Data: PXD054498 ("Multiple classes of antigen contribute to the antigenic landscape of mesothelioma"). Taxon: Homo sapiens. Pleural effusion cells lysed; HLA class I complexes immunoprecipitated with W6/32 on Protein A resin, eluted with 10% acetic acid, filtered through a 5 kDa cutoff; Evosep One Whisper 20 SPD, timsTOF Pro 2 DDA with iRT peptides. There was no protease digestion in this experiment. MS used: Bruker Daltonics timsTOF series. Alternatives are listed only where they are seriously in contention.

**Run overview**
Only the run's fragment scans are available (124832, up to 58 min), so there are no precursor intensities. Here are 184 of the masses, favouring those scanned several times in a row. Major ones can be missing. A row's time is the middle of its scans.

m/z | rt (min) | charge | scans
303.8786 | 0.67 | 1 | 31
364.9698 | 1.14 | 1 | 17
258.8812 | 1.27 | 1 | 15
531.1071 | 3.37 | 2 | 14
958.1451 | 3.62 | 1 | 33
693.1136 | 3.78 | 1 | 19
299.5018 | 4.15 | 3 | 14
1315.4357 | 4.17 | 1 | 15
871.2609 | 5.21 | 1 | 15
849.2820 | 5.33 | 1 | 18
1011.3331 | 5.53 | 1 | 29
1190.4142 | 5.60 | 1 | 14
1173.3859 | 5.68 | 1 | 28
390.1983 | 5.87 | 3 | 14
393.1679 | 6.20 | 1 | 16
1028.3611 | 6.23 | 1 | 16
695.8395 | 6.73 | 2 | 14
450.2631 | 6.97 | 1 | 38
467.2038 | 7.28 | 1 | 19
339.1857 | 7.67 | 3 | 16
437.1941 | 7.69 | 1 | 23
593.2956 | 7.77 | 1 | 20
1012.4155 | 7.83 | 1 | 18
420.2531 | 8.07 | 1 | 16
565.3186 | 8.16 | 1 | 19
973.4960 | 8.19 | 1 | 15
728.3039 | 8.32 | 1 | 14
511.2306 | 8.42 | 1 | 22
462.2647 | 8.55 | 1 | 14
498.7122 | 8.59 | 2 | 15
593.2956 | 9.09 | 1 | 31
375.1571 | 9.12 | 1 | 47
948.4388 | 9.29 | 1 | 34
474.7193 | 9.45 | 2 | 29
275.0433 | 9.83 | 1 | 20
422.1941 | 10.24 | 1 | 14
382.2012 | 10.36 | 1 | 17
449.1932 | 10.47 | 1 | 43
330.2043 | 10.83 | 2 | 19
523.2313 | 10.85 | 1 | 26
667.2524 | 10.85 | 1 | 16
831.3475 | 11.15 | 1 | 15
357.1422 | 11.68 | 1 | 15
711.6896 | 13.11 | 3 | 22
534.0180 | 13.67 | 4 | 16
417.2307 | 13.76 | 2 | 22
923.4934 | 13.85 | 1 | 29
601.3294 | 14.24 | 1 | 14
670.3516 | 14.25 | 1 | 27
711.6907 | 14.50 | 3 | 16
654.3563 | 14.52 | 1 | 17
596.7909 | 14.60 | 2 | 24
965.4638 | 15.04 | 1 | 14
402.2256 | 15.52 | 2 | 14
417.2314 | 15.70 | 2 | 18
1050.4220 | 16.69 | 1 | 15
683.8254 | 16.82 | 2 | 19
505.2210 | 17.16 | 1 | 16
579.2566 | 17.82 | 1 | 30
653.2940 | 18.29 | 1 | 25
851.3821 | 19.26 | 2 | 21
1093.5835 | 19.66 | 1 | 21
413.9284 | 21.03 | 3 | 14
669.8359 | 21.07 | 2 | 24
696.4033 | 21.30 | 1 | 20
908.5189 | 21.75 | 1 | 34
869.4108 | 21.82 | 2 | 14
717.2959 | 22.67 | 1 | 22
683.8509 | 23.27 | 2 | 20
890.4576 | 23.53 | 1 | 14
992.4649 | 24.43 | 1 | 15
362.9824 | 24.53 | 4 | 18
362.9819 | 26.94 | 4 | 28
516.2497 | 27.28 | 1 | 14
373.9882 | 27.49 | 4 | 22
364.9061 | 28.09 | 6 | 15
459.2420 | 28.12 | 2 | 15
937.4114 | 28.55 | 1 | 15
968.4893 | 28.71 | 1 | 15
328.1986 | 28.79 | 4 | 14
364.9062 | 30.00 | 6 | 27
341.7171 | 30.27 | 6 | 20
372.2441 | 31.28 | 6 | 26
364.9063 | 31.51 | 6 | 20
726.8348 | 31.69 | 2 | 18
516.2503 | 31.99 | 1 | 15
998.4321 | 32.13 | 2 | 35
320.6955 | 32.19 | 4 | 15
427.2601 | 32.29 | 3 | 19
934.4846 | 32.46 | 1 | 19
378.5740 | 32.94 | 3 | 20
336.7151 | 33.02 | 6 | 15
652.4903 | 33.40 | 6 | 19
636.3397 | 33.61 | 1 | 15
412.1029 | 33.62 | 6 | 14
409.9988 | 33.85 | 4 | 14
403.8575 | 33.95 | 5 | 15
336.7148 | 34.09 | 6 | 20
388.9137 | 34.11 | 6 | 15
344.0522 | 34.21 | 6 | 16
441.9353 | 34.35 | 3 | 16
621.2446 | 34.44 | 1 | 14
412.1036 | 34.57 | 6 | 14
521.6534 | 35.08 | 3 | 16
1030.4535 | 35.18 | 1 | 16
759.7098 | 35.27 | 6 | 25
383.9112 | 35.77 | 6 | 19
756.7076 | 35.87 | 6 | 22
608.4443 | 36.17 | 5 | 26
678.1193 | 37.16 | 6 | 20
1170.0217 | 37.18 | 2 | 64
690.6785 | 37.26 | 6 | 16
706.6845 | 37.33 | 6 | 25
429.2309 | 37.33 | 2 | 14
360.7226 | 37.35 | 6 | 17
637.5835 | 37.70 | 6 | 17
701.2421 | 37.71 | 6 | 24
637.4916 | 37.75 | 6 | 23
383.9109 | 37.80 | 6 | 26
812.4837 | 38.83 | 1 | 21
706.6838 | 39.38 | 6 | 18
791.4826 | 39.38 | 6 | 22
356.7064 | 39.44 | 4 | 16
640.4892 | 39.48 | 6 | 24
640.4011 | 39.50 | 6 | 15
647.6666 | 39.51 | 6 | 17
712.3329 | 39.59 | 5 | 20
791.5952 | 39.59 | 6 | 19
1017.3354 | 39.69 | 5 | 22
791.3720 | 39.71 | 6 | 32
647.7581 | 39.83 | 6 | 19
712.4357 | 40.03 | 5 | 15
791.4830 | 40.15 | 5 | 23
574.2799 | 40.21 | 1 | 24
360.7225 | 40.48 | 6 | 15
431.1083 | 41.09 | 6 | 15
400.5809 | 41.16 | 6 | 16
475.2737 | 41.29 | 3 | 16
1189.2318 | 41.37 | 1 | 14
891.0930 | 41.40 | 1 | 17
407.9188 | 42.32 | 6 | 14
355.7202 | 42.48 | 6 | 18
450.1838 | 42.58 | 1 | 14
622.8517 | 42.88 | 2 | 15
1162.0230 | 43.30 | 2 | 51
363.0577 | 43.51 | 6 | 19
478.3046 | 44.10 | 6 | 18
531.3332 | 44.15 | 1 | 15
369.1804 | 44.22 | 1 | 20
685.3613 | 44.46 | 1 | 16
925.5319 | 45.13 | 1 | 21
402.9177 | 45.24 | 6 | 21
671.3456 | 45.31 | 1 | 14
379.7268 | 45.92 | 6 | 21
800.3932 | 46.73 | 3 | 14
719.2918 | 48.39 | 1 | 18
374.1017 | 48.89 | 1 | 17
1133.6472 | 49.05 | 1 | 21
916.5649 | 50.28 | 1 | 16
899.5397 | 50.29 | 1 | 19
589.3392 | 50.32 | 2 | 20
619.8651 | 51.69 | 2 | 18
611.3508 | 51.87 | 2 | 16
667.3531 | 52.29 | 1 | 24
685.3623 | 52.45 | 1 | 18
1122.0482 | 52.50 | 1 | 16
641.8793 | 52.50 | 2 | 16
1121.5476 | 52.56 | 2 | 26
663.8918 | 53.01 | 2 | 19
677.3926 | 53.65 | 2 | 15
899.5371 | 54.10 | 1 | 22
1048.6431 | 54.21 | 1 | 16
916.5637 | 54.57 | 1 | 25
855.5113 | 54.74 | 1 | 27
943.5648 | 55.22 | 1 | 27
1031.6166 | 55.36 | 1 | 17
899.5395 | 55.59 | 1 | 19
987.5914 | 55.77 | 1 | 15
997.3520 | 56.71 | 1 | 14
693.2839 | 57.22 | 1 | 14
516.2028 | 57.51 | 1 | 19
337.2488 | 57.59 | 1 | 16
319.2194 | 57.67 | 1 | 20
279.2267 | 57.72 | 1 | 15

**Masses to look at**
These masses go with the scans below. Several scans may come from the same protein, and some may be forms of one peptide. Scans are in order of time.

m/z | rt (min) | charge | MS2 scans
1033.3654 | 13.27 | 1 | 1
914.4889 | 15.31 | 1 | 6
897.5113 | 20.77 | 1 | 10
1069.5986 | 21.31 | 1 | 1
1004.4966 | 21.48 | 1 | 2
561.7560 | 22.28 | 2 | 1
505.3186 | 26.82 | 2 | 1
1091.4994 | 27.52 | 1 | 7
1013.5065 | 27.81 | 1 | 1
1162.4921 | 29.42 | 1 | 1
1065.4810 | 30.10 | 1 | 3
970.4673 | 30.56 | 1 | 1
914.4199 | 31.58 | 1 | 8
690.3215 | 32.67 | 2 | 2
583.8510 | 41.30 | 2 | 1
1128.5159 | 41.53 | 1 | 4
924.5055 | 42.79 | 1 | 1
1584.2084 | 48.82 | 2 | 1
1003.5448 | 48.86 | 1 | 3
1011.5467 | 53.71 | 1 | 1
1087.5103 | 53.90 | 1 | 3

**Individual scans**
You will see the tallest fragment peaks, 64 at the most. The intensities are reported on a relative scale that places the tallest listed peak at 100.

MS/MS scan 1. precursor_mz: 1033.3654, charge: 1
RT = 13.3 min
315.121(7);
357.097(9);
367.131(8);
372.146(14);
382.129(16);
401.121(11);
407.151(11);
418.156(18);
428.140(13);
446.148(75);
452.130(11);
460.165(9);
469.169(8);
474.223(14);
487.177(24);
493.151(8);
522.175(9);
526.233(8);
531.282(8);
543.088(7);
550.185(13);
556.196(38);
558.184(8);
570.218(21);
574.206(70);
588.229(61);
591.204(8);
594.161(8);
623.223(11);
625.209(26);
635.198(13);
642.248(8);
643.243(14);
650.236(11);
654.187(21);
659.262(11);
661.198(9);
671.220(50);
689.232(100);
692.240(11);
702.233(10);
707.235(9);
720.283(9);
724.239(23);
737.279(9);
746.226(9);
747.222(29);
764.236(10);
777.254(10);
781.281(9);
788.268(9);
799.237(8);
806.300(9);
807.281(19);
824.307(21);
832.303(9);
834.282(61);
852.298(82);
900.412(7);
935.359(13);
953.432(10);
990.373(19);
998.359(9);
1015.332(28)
Suggested sequence: DSDGAQDYY 99%
Peaks accounted for:
- internal-DGAQ, 372.146
- internal-QDY, 407.151
- a5, 418.156
- b5-H2O, 428.140
- b5, 446.148
- y3, 460.165
- b6-H2O, 556.196
- y4-H2O, 570.218
- b6, 574.206
- y4, 588.229
- y5, 659.262
- b7-H2O, 671.220
- b7, 689.232
- a8, 824.307
- b8-H2O, 834.282
- b8, 852.298

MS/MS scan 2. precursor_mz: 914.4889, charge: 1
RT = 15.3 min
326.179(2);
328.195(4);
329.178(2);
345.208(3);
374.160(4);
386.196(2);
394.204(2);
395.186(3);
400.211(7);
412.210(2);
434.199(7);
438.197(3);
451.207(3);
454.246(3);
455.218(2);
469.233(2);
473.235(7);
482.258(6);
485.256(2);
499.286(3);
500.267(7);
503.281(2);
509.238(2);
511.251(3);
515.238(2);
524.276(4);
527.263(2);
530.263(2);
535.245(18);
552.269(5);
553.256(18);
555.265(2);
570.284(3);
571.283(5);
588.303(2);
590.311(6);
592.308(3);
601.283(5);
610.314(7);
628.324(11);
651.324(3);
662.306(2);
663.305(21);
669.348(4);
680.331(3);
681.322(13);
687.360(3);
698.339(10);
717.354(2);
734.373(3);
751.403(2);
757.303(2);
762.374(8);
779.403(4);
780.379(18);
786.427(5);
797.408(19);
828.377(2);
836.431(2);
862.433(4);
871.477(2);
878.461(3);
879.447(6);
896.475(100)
Suggested sequence: QPVSGTQVV 99%
Peaks accounted for:
- internal-TQV, 329.178
- y3, 345.208
- internal-SGTQ, 374.160
- internal-GTQV, 386.196
- b4-H2O, 394.204
- b4-NH3, 395.186
- b4, 412.210
- b5, 469.233
- y5-H2O, 485.256
- y5, 503.281
- b6-H2O, 552.269
- b6-NH3, 553.256
- b6, 570.284
- y6, 590.311
- b7-H2O, 680.331
- b7-NH3, 681.322
- b7, 698.339
- b8-H2O, 779.403
- b8-NH3, 780.379
- y8, 786.427
- b8, 797.408
- prec-H2O, 896.475

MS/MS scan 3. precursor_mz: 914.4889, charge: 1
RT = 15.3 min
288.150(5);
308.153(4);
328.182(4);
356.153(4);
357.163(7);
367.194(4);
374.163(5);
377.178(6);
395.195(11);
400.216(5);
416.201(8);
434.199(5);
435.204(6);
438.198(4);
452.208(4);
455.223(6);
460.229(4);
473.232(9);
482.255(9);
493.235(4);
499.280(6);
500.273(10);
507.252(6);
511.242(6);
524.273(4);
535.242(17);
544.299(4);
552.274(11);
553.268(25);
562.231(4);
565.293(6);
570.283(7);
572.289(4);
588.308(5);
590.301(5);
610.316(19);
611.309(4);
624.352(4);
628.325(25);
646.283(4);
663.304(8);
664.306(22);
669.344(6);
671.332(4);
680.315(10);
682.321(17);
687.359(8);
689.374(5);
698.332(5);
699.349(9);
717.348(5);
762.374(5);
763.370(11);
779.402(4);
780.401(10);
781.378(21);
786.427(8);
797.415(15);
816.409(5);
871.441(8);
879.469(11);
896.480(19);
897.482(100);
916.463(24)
Same precursor as scan 2 and at about the same time. The peaks in common include scan 2's b6, b7, b8, y6 and y8.
Suggested sequence: QPVSGTQVV 98%
Peaks accounted for:
- internal-SGTQ, 374.163
- b4-NH3, 395.195
- b5-NH3, 452.208
- b6-H2O, 552.274
- b6-NH3, 553.268
- b6, 570.283
- y6-H2O, 572.289
- y6, 590.301
- b7-H2O, 680.315
- y7, 689.374
- b7, 698.332
- b8-H2O, 779.402
- b8-NH3, 780.401
- y8, 786.427
- b8, 797.415
- prec-H2O, 896.480
- prec-NH3, 897.482

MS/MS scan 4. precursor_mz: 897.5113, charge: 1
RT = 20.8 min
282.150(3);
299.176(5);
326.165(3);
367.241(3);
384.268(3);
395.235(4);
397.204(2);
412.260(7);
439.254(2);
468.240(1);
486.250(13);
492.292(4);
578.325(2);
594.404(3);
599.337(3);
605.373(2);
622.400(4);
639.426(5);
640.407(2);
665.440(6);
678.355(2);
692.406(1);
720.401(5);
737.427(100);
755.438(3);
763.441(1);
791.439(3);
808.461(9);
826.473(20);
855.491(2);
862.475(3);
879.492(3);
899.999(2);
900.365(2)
Suggested sequence: AARLPLDAA 99%
Peaks accounted for:
- b3, 299.176
- internal-PLD, 326.165
- internal-RLP, 367.241
- a4, 384.268
- b4-NH3, 395.235
- internal-PLDA, 397.204
- b4, 412.260
- internal-LPLD, 439.254
- y5-H2O, 468.240
- y5, 486.250
- b5-NH3, 492.292
- a6, 594.404
- y6, 599.337
- b6-NH3, 605.373
- b6, 622.400
- b7-NH3, 720.401
- b7, 737.427
- y7, 755.438
- b8-NH3, 791.439
- b8, 808.461
- y8, 826.473
- prec-H2O, 879.492

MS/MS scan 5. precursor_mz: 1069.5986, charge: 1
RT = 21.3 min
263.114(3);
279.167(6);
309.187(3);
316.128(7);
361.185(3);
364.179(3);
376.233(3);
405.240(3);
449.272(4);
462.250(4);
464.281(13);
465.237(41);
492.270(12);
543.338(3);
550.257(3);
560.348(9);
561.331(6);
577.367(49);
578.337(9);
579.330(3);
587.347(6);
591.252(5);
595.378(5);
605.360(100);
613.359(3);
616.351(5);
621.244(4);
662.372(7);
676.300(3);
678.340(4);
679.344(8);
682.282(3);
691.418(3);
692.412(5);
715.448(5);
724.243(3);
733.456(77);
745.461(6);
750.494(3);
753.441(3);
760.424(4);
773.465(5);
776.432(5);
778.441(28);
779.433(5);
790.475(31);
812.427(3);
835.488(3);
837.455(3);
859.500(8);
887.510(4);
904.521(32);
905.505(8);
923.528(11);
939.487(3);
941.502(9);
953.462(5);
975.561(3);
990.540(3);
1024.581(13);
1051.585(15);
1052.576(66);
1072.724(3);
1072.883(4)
Suggested sequence: KYSLIKGNF 99%
Peaks accounted for:
- internal-YSL, 364.179
- a4, 464.281
- y4, 465.237
- b4, 492.270
- a5, 577.367
- b5-H2O, 587.347
- b5, 605.360
- y6, 691.418
- b6-H2O, 715.448
- b6, 733.456
- y7-H2O, 760.424
- y7, 778.441
- y7 isotope, 779.433
- b7, 790.475
- b8, 904.521
- y8, 941.502
- prec-H2O, 1051.585
- prec-NH3, 1052.576

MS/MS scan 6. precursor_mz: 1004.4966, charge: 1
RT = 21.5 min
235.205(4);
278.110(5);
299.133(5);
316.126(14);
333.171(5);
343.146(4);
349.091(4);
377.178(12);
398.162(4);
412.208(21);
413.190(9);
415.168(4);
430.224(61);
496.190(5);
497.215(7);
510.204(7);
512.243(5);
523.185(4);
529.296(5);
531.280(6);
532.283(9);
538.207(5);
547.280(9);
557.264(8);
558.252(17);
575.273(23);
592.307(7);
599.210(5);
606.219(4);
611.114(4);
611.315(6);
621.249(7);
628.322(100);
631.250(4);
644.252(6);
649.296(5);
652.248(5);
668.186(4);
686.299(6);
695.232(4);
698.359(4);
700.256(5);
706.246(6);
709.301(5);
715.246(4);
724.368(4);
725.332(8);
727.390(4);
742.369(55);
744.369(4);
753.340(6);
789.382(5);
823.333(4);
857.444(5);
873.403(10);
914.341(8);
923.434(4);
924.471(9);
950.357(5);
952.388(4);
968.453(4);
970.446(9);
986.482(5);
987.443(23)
Suggested sequence: VYNPTPNSL 99%
Peaks accounted for:
- internal-YN, 278.110
- internal-PNS, 299.133
- y3, 333.171
- b3, 377.178
- y4-H2O, 412.208
- y4-NH3, 413.190
- y4, 430.224
- y5, 531.280
- a5, 547.280
- b5-H2O, 557.264
- b5-NH3, 558.252
- b5, 575.273
- y6, 628.322
- y7-H2O, 724.368
- y7-NH3, 725.332
- y7, 742.369
- b8, 873.403
- prec-H2O, 986.482
- prec-NH3, 987.443

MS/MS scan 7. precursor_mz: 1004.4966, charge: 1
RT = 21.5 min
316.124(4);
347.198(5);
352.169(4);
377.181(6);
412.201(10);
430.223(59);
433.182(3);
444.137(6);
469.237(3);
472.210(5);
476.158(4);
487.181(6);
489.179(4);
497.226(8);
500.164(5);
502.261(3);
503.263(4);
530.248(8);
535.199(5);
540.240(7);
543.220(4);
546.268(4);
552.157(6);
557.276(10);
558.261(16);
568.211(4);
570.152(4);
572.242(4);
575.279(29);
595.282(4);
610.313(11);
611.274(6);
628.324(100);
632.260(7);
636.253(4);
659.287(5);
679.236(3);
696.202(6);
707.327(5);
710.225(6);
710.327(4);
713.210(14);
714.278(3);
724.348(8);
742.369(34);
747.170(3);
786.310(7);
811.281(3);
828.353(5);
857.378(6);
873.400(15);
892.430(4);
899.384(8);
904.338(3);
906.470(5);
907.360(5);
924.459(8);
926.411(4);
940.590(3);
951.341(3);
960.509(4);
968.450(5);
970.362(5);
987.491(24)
Same precursor as scan 6 and at about the same time. Recurring here: that scan's b3, b5, b8, y4, y6 and y7.
Suggested sequence: VYNPTPNSL 98%
Peaks accounted for:
- b3, 377.181
- y4, 430.223
- internal-PTPNS, 497.226
- b5-H2O, 557.276
- b5-NH3, 558.261
- b5, 575.279
- y6-H2O, 610.313
- y6, 628.324
- y7-H2O, 724.348
- y7, 742.369
- b8, 873.400

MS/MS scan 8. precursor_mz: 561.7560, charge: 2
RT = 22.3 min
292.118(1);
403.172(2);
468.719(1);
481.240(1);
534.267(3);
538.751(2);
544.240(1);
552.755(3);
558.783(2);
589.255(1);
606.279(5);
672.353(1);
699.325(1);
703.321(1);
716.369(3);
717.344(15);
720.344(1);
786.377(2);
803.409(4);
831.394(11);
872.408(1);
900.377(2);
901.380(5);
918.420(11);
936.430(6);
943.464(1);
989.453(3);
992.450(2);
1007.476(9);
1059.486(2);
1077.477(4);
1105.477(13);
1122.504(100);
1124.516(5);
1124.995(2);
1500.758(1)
Suggested sequence: DMRWKNSW 99%
Peaks accounted for:
- y2, 292.118
- b3, 403.172
- y4, 534.267
- prec-H2O++, 552.755
- b4, 589.255
- b5-H2O, 699.325
- y5-NH3, 703.321
- b5, 717.344
- y5, 720.344
- b6, 831.394
- b7-NH3, 901.380
- b7, 918.420
- y7-H2O, 989.453
- y7, 1007.476
- prec, 1122.504

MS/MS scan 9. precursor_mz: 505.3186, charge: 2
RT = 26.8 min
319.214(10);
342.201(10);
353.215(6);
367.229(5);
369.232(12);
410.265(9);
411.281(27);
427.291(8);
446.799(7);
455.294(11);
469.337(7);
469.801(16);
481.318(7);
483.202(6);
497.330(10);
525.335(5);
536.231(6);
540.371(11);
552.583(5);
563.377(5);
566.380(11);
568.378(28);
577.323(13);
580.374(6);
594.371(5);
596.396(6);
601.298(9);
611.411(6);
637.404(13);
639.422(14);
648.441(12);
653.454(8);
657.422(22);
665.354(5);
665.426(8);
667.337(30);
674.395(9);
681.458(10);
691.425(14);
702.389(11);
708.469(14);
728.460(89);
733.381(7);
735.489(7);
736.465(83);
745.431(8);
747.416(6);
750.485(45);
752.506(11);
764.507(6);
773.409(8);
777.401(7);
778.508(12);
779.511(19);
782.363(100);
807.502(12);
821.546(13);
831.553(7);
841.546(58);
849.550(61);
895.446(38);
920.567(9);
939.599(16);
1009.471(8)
Suggested sequence: APIAKVGVLAA 99%
Peaks accounted for:
- b4, 353.215
- y10++, 469.801
- b5, 481.318
- b6, 580.374
- b7, 637.404
- y7, 657.422
- a8, 708.469
- y8, 728.460
- b8, 736.465
- a9, 821.546
- b9-H2O, 831.553
- y9, 841.546
- b9, 849.550
- b10, 920.567

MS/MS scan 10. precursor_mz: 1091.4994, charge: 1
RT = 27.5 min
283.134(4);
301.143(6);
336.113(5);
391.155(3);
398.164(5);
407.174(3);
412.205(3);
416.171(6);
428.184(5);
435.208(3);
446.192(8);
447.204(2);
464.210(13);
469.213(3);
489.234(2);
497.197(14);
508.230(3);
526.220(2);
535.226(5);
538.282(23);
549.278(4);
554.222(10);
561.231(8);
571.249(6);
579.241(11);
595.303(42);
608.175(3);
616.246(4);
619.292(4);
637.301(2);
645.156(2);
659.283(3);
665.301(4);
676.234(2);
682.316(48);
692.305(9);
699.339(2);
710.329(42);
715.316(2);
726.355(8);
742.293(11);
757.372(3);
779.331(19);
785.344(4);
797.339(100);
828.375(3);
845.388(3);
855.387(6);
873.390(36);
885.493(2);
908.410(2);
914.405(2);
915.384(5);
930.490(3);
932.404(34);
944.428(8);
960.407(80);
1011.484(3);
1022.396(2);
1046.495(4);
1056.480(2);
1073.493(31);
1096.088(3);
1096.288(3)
Suggested sequence: FAYDGKDYL 99%
Peaks accounted for:
- internal-DGK, 301.143
- internal-YDG, 336.113
- internal-DGKD, 416.171
- internal-YDGK, 464.210
- b4, 497.197
- a5, 526.220
- y4, 538.282
- b5, 554.222
- y5, 595.303
- b6, 682.316
- y6, 710.329
- b7-H2O, 779.331
- b7, 797.339
- y7-H2O, 855.387
- y7, 873.390
- a8, 932.404
- y8, 944.428
- b8, 960.407
- prec-H2O, 1073.493

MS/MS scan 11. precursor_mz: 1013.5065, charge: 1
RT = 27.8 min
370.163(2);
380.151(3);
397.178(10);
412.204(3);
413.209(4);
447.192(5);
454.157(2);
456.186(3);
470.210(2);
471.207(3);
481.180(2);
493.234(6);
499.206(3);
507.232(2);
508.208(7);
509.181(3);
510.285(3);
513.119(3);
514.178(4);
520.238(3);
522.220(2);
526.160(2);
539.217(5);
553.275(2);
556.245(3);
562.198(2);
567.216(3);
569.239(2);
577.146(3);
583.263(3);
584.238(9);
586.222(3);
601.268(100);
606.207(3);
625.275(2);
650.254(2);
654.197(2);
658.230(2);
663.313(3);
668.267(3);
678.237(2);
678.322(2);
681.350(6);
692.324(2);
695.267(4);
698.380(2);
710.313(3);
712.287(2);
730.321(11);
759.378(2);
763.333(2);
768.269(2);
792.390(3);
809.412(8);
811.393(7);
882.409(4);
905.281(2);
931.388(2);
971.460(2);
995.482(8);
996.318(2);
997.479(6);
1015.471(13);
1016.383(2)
Suggested sequence: IAVEPGNQW 95%
Peaks accounted for:
- internal-PGNQ, 397.178
- y3, 447.192
- b5, 510.285
- y5-NH3, 584.238
- y5, 601.268
- b7, 681.350
- y6-H2O, 712.287
- y6, 730.321
- b8-NH3, 792.390
- b8, 809.412
- y8-H2O, 882.409
- prec-H2O, 995.482

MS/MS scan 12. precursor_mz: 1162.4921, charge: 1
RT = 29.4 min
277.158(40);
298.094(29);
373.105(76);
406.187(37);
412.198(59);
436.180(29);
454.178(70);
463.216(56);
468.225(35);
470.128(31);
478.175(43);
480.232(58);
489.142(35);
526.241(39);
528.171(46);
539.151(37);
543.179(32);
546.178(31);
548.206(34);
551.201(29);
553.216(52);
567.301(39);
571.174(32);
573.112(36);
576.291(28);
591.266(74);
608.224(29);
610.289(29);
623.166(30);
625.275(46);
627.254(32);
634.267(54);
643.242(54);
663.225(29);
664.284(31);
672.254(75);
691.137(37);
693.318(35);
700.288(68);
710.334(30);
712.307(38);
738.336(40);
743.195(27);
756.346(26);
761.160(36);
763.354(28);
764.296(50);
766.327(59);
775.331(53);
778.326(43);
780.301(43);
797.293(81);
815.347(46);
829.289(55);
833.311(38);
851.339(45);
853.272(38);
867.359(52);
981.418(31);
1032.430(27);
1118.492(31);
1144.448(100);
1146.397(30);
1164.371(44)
Suggested sequence: YIDAQFENY 90%
Peaks accounted for:
- b2, 277.158
- b4, 463.216
- b5, 591.266
- y5, 700.288
- a6, 710.334
- b6, 738.336
- b7, 867.359
- b8, 981.418
- prec-H2O, 1144.448

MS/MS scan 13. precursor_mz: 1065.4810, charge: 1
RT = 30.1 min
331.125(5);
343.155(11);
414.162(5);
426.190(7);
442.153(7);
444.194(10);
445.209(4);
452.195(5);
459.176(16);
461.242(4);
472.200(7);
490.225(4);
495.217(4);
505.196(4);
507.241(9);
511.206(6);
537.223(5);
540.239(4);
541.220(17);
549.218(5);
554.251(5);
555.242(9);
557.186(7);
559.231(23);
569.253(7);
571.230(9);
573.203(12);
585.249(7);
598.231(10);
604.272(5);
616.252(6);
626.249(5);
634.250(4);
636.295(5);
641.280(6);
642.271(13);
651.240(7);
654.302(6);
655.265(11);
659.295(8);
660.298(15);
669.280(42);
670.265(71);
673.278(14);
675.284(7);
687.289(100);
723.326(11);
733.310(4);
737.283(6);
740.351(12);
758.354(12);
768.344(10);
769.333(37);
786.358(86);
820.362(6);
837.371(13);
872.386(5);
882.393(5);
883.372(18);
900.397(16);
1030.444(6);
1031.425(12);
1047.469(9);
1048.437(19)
Suggested sequence: DINTDGAVNF 99%
Peaks accounted for:
- internal-NTD, 331.125
- b3, 343.155
- y5-NH3, 490.225
- b5-H2O, 541.220
- b5, 559.231
- y6-H2O, 604.272
- b6, 616.252
- a7, 659.295
- b7-H2O, 669.280
- b7-NH3, 670.265
- b7, 687.289
- y7, 723.326
- a8, 758.354
- b8-H2O, 768.344
- b8-NH3, 769.333
- b8, 786.358
- y8, 837.371
- b9-H2O, 882.393
- b9-NH3, 883.372
- b9, 900.397
- prec-H2O, 1047.469
- prec-NH3, 1048.437

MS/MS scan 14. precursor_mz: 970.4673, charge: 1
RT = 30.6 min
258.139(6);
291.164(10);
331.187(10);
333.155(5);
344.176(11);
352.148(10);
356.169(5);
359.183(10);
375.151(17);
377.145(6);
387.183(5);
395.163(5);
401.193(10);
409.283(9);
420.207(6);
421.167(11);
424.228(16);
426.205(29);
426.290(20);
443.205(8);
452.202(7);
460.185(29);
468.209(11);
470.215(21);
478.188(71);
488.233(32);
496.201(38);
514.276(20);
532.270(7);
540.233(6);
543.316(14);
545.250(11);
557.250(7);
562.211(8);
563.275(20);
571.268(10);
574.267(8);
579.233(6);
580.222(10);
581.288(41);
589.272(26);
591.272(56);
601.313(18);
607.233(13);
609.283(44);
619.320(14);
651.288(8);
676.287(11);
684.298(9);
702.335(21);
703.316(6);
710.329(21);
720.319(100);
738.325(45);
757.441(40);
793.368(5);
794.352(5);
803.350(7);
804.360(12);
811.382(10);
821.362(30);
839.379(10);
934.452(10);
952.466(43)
Suggested sequence: SYTSGLETL 99%
Peaks accounted for:
- internal-SGL, 258.139
- y3-H2O, 344.176
- b3, 352.148
- internal-SGLE, 387.183
- b4-H2O, 421.167
- a5, 468.209
- b5-H2O, 478.188
- b5, 496.201
- a6, 581.288
- b6-H2O, 591.272
- y6-H2O, 601.313
- b6, 609.283
- y6, 619.320
- a7, 710.329
- b7-H2O, 720.319
- b7, 738.325
- a8, 811.382
- b8-H2O, 821.362
- b8, 839.379

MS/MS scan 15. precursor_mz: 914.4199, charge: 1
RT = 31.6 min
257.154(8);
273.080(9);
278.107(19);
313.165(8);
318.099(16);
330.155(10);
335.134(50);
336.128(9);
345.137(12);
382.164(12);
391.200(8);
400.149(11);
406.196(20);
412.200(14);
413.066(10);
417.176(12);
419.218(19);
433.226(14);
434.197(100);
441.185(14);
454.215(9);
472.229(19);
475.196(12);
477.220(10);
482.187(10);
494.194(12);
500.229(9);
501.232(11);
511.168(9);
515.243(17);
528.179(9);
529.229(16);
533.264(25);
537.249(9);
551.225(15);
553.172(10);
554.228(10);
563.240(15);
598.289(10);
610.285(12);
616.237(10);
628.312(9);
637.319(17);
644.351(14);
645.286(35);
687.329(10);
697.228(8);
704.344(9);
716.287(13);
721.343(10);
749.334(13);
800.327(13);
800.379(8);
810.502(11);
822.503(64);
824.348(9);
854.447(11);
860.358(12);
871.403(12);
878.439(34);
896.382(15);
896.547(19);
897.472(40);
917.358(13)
Suggested sequence: NYGVVESF 99%
Peaks accounted for:
- b2, 278.107
- b3, 335.134
- y3, 382.164
- b4-NH3, 417.176
- internal-YGVV, 419.218
- b4, 434.197
- b5-H2O, 515.243
- b5, 533.264
- y6, 637.319
- b6-NH3, 645.286
- a7, 721.343
- b7, 749.334
- y7, 800.379
- prec-H2O, 896.382

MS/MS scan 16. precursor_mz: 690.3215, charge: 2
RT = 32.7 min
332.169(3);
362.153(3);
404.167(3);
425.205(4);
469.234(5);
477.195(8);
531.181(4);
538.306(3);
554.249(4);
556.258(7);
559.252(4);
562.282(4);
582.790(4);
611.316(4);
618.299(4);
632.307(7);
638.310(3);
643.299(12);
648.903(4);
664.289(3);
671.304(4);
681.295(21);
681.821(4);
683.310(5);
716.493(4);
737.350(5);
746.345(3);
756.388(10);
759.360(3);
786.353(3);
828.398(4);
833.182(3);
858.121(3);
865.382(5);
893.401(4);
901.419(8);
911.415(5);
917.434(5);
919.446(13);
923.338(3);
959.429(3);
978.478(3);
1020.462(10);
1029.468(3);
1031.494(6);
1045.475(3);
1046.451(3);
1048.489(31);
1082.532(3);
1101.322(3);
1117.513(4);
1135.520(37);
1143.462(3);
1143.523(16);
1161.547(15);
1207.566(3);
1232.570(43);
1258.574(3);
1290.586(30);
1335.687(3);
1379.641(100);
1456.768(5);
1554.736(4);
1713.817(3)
Suggested sequence: FPSEYLSSHLEA 99%
Peaks accounted for:
- b3, 332.169
- internal-LSSH, 425.205
- y4, 469.234
- internal-PSEY, 477.195
- y5, 556.258
- y10-H2O++, 559.252
- y6, 643.299
- prec-H2O++, 681.295
- prec-NH3++, 681.821
- b6, 737.350
- y7, 756.388
- b8-H2O, 893.401
- y8-H2O, 901.419
- b8, 911.415
- y8, 919.446
- a9, 1020.462
- b9, 1048.489
- y10-H2O, 1117.513
- y10, 1135.520
- b10-H2O, 1143.523
- b10, 1161.547
- y11, 1232.570
- b11, 1290.586
- prec, 1379.641

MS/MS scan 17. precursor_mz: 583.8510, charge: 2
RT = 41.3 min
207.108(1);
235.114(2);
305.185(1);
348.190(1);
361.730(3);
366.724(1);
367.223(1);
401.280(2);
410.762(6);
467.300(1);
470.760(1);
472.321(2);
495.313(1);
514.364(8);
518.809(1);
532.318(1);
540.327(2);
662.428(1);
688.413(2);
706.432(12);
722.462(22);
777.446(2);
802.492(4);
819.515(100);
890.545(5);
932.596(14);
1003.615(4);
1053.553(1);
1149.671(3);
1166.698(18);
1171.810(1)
Suggested sequence: YALPHAILRL 99%
Peaks accounted for:
- a2, 207.108
- b2, 235.114
- b3, 348.190
- y6++, 361.730
- y3, 401.280
- y4, 514.364
- internal-PHAIL, 532.318
- internal-PHAILR, 688.413
- y6, 722.462
- y7-NH3, 802.492
- y7, 819.515
- y8, 932.596
- y9, 1003.615
- prec, 1166.698

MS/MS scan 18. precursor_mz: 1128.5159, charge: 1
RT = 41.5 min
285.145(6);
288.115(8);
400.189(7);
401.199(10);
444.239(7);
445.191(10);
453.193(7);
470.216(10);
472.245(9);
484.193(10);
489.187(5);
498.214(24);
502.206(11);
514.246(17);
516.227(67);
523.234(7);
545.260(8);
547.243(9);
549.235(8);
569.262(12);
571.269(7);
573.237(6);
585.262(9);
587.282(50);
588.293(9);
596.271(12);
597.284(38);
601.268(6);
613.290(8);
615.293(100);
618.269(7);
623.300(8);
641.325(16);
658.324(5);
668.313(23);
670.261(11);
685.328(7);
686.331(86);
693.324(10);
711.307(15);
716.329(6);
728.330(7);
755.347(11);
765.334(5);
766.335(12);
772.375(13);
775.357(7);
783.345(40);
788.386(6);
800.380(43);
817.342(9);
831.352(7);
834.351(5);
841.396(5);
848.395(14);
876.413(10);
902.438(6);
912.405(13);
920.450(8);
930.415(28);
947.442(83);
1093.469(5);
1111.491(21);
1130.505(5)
Suggested sequence: ATDLDVANFY 99%
Peaks accounted for:
- b3, 288.115
- b4, 401.199
- internal-TDLD, 445.191
- b5-H2O, 498.214
- y4, 514.246
- b5, 516.227
- y5-NH3, 596.271
- b6-H2O, 597.284
- y5, 613.290
- b6, 615.293
- b7-H2O, 668.313
- b7, 686.331
- y6-NH3, 711.307
- y6, 728.330
- a8, 772.375
- b8-NH3, 783.345
- b8, 800.380
- y7, 841.396
- b9-NH3, 930.415
- b9, 947.442
- prec-NH3, 1111.491

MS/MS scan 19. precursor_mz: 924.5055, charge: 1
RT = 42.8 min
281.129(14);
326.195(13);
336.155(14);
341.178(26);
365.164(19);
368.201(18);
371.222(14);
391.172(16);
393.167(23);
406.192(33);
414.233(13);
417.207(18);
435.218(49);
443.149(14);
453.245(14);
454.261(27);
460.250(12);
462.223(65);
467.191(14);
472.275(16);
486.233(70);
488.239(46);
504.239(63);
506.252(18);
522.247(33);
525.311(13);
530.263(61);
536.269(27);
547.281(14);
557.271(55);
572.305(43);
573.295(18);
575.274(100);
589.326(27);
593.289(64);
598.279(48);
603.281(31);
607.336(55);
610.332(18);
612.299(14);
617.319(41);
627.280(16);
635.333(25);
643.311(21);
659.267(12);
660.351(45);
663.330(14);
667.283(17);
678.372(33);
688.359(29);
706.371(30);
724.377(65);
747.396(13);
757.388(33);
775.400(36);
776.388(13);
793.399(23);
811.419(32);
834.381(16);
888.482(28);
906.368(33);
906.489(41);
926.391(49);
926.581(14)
Suggested sequence: LSLGTYASL 99%
Peaks accounted for:
- internal-TYA, 336.155
- b4, 371.222
- internal-GTYA, 393.167
- y4-H2O, 435.218
- y4, 453.245
- b5-H2O, 454.261
- b5, 472.275
- y5-H2O, 536.269
- y6-H2O, 593.289
- a6, 607.336
- b6-H2O, 617.319
- b6, 635.333
- a7, 678.372
- b7-H2O, 688.359
- b7, 706.371
- y7, 724.377
- b8-H2O, 775.400
- b8, 793.399
- y8, 811.419
- prec-H2O, 906.489

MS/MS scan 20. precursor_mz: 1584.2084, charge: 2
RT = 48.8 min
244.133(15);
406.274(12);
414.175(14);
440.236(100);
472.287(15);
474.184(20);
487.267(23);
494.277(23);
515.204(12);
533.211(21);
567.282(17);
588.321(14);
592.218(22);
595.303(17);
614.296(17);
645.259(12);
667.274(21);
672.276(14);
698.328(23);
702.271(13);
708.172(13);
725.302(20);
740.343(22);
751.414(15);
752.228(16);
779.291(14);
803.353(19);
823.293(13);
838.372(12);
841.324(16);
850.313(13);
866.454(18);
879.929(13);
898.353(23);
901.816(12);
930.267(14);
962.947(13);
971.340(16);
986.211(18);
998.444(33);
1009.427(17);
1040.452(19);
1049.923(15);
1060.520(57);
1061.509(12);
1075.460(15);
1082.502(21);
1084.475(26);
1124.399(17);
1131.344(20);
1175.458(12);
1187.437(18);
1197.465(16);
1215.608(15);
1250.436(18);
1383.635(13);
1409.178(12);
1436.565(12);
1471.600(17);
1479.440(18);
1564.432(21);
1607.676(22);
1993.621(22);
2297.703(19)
Suggested sequence: no confident match

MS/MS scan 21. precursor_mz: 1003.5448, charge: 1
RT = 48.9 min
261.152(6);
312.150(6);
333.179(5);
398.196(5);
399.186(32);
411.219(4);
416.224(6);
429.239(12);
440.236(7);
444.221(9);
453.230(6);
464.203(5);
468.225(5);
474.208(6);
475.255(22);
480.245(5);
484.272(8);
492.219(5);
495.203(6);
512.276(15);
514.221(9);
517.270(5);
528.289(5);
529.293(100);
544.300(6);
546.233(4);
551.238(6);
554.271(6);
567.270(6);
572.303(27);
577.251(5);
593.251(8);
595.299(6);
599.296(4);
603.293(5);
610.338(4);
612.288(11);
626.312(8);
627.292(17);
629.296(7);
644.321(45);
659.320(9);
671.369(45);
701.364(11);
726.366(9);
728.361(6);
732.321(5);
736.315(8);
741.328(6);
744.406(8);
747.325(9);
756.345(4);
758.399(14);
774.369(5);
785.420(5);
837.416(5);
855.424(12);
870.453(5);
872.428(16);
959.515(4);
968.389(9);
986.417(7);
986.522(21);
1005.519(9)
Suggested sequence: FIVDPVSNL 99%
Peaks accounted for:
- b2, 261.152
- internal-VDP, 312.150
- y3, 333.179
- internal-PVSN, 398.196
- internal-DPVS, 399.186
- internal-VDPV, 411.219
- b4, 475.255
- y5-NH3, 512.276
- y5, 529.293
- a5, 544.300
- b5, 572.303
- y6-H2O, 626.312
- y6-NH3, 627.292
- y6, 644.321
- b6, 671.369
- y7-NH3, 726.366
- b7, 758.399
- b8-NH3, 855.424
- b8, 872.428
- prec-NH3, 986.522

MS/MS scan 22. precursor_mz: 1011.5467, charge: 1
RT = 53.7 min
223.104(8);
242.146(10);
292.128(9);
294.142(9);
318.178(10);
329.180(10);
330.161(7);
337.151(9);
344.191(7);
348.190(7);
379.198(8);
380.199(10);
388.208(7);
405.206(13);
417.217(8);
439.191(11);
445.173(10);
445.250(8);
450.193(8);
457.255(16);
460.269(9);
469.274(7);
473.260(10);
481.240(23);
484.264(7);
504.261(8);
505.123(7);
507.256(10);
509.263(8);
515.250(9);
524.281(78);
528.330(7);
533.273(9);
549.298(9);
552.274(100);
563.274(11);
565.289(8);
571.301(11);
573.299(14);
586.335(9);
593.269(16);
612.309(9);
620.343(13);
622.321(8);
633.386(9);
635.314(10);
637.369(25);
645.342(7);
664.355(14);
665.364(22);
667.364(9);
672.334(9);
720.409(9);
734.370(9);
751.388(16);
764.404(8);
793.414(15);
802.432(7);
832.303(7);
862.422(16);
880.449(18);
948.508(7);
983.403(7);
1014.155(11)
Suggested sequence: AYIGFIQSL 99%
Peaks accounted for:
- internal-IGF, 318.178
- y3-H2O, 329.180
- b3, 348.190
- b4, 405.206
- y4, 460.269
- internal-YIGF, 481.240
- a5, 524.281
- b5, 552.274
- a6, 637.369
- y6, 664.355
- b6, 665.364
- b7, 793.414
- b8-H2O, 862.422
- b8, 880.449

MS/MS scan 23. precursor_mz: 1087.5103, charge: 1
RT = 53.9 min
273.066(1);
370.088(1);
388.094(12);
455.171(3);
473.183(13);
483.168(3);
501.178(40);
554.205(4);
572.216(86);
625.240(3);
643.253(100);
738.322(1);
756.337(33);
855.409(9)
Suggested sequence: [Acetyl]-DDDIAALVVD 99%
Peaks accounted for:
- b2, 273.066
- b3, 388.094
- a4, 473.183
- b4, 501.178
- b5-H2O, 554.205
- b5, 572.216
- b6-H2O, 625.240
- b6, 643.253
- b7-H2O, 738.322
- b7, 756.337
- b8, 855.409

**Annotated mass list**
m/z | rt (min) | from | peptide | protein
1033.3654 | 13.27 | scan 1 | DSDGAQDYY | ZNF598
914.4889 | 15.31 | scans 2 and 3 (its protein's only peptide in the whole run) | QPVSGTQVV | NFYC (rests on one peptide)
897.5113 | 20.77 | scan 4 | AARLPLDAA | GPNMB
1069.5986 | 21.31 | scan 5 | KYSLIKGNF | S100A8
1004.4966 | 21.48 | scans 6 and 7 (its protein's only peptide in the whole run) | VYNPTPNSL | COL12A1 (rests on one peptide)
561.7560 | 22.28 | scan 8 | DMRWKNSW | GPNMB
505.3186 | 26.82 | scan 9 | APIAKVGVLAA | LIMA1
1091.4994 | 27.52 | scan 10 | FAYDGKDYL | HLA-E
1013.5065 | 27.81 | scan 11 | IAVEPGNQW | PLRG1
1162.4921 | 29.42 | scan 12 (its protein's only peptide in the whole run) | YIDAQFENY | SEPTIN8 (rests on one peptide)
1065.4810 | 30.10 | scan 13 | DINTDGAVNF | S100A8
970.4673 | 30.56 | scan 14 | SYTSGLETL | DSP
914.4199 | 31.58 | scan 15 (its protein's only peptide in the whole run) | NYGVVESF | HLA-DRB1 (or a close relative) (rests on one peptide)
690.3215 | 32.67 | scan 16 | FPSEYLSSHLEA | NCKAP1L
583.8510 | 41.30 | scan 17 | YALPHAILRL | ACTB (or a close relative)
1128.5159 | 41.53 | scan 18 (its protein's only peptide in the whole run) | ATDLDVANFY | GEMIN7 (rests on one peptide)
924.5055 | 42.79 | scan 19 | LSLGTYASL | LIMA1
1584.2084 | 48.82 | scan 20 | not assigned | -
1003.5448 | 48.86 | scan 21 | FIVDPVSNL | DSP
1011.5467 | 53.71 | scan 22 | AYIGFIQSL | NCKAP1L
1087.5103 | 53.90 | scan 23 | [Acetyl]-DDDIAALVVD | ACTB

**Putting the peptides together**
- Scans 4 and 8: 2 peptides of Transmembrane glycoprotein NMB (GPNMB, Q14956). These scans cover residues 14-22 and 66-73 of its 572 residues.
- Scans 5 and 13: 2 peptides of Protein S100-A8 (S100A8, P05109). These scans cover residues 18-26 and 59-68 of its 93 residues.
- Scans 9 and 19: 2 peptides of LIM domain and actin-binding protein 1 (LIMA1, Q9UHB6). These scans cover residues 424-432 and 496-506 of its 759 residues.
- Scans 14 and 21: 2 peptides of Desmoplakin (DSP, P15924). These scans cover residues 967-975 and 2300-2308 of its 2871 residues.
- Scans 16 and 22: 2 peptides of Nck-associated protein 1-like (NCKAP1L, P55160). These scans cover residues 704-715 and 746-754 of its 1127 residues.
- Scans 17 and 23: 2 peptides of Actin, cytoplasmic 1 (ACTB, P60709). These scans cover residues 2-11 and 169-178 of its 375 residues. 1 of the peptides could also come from a close relative.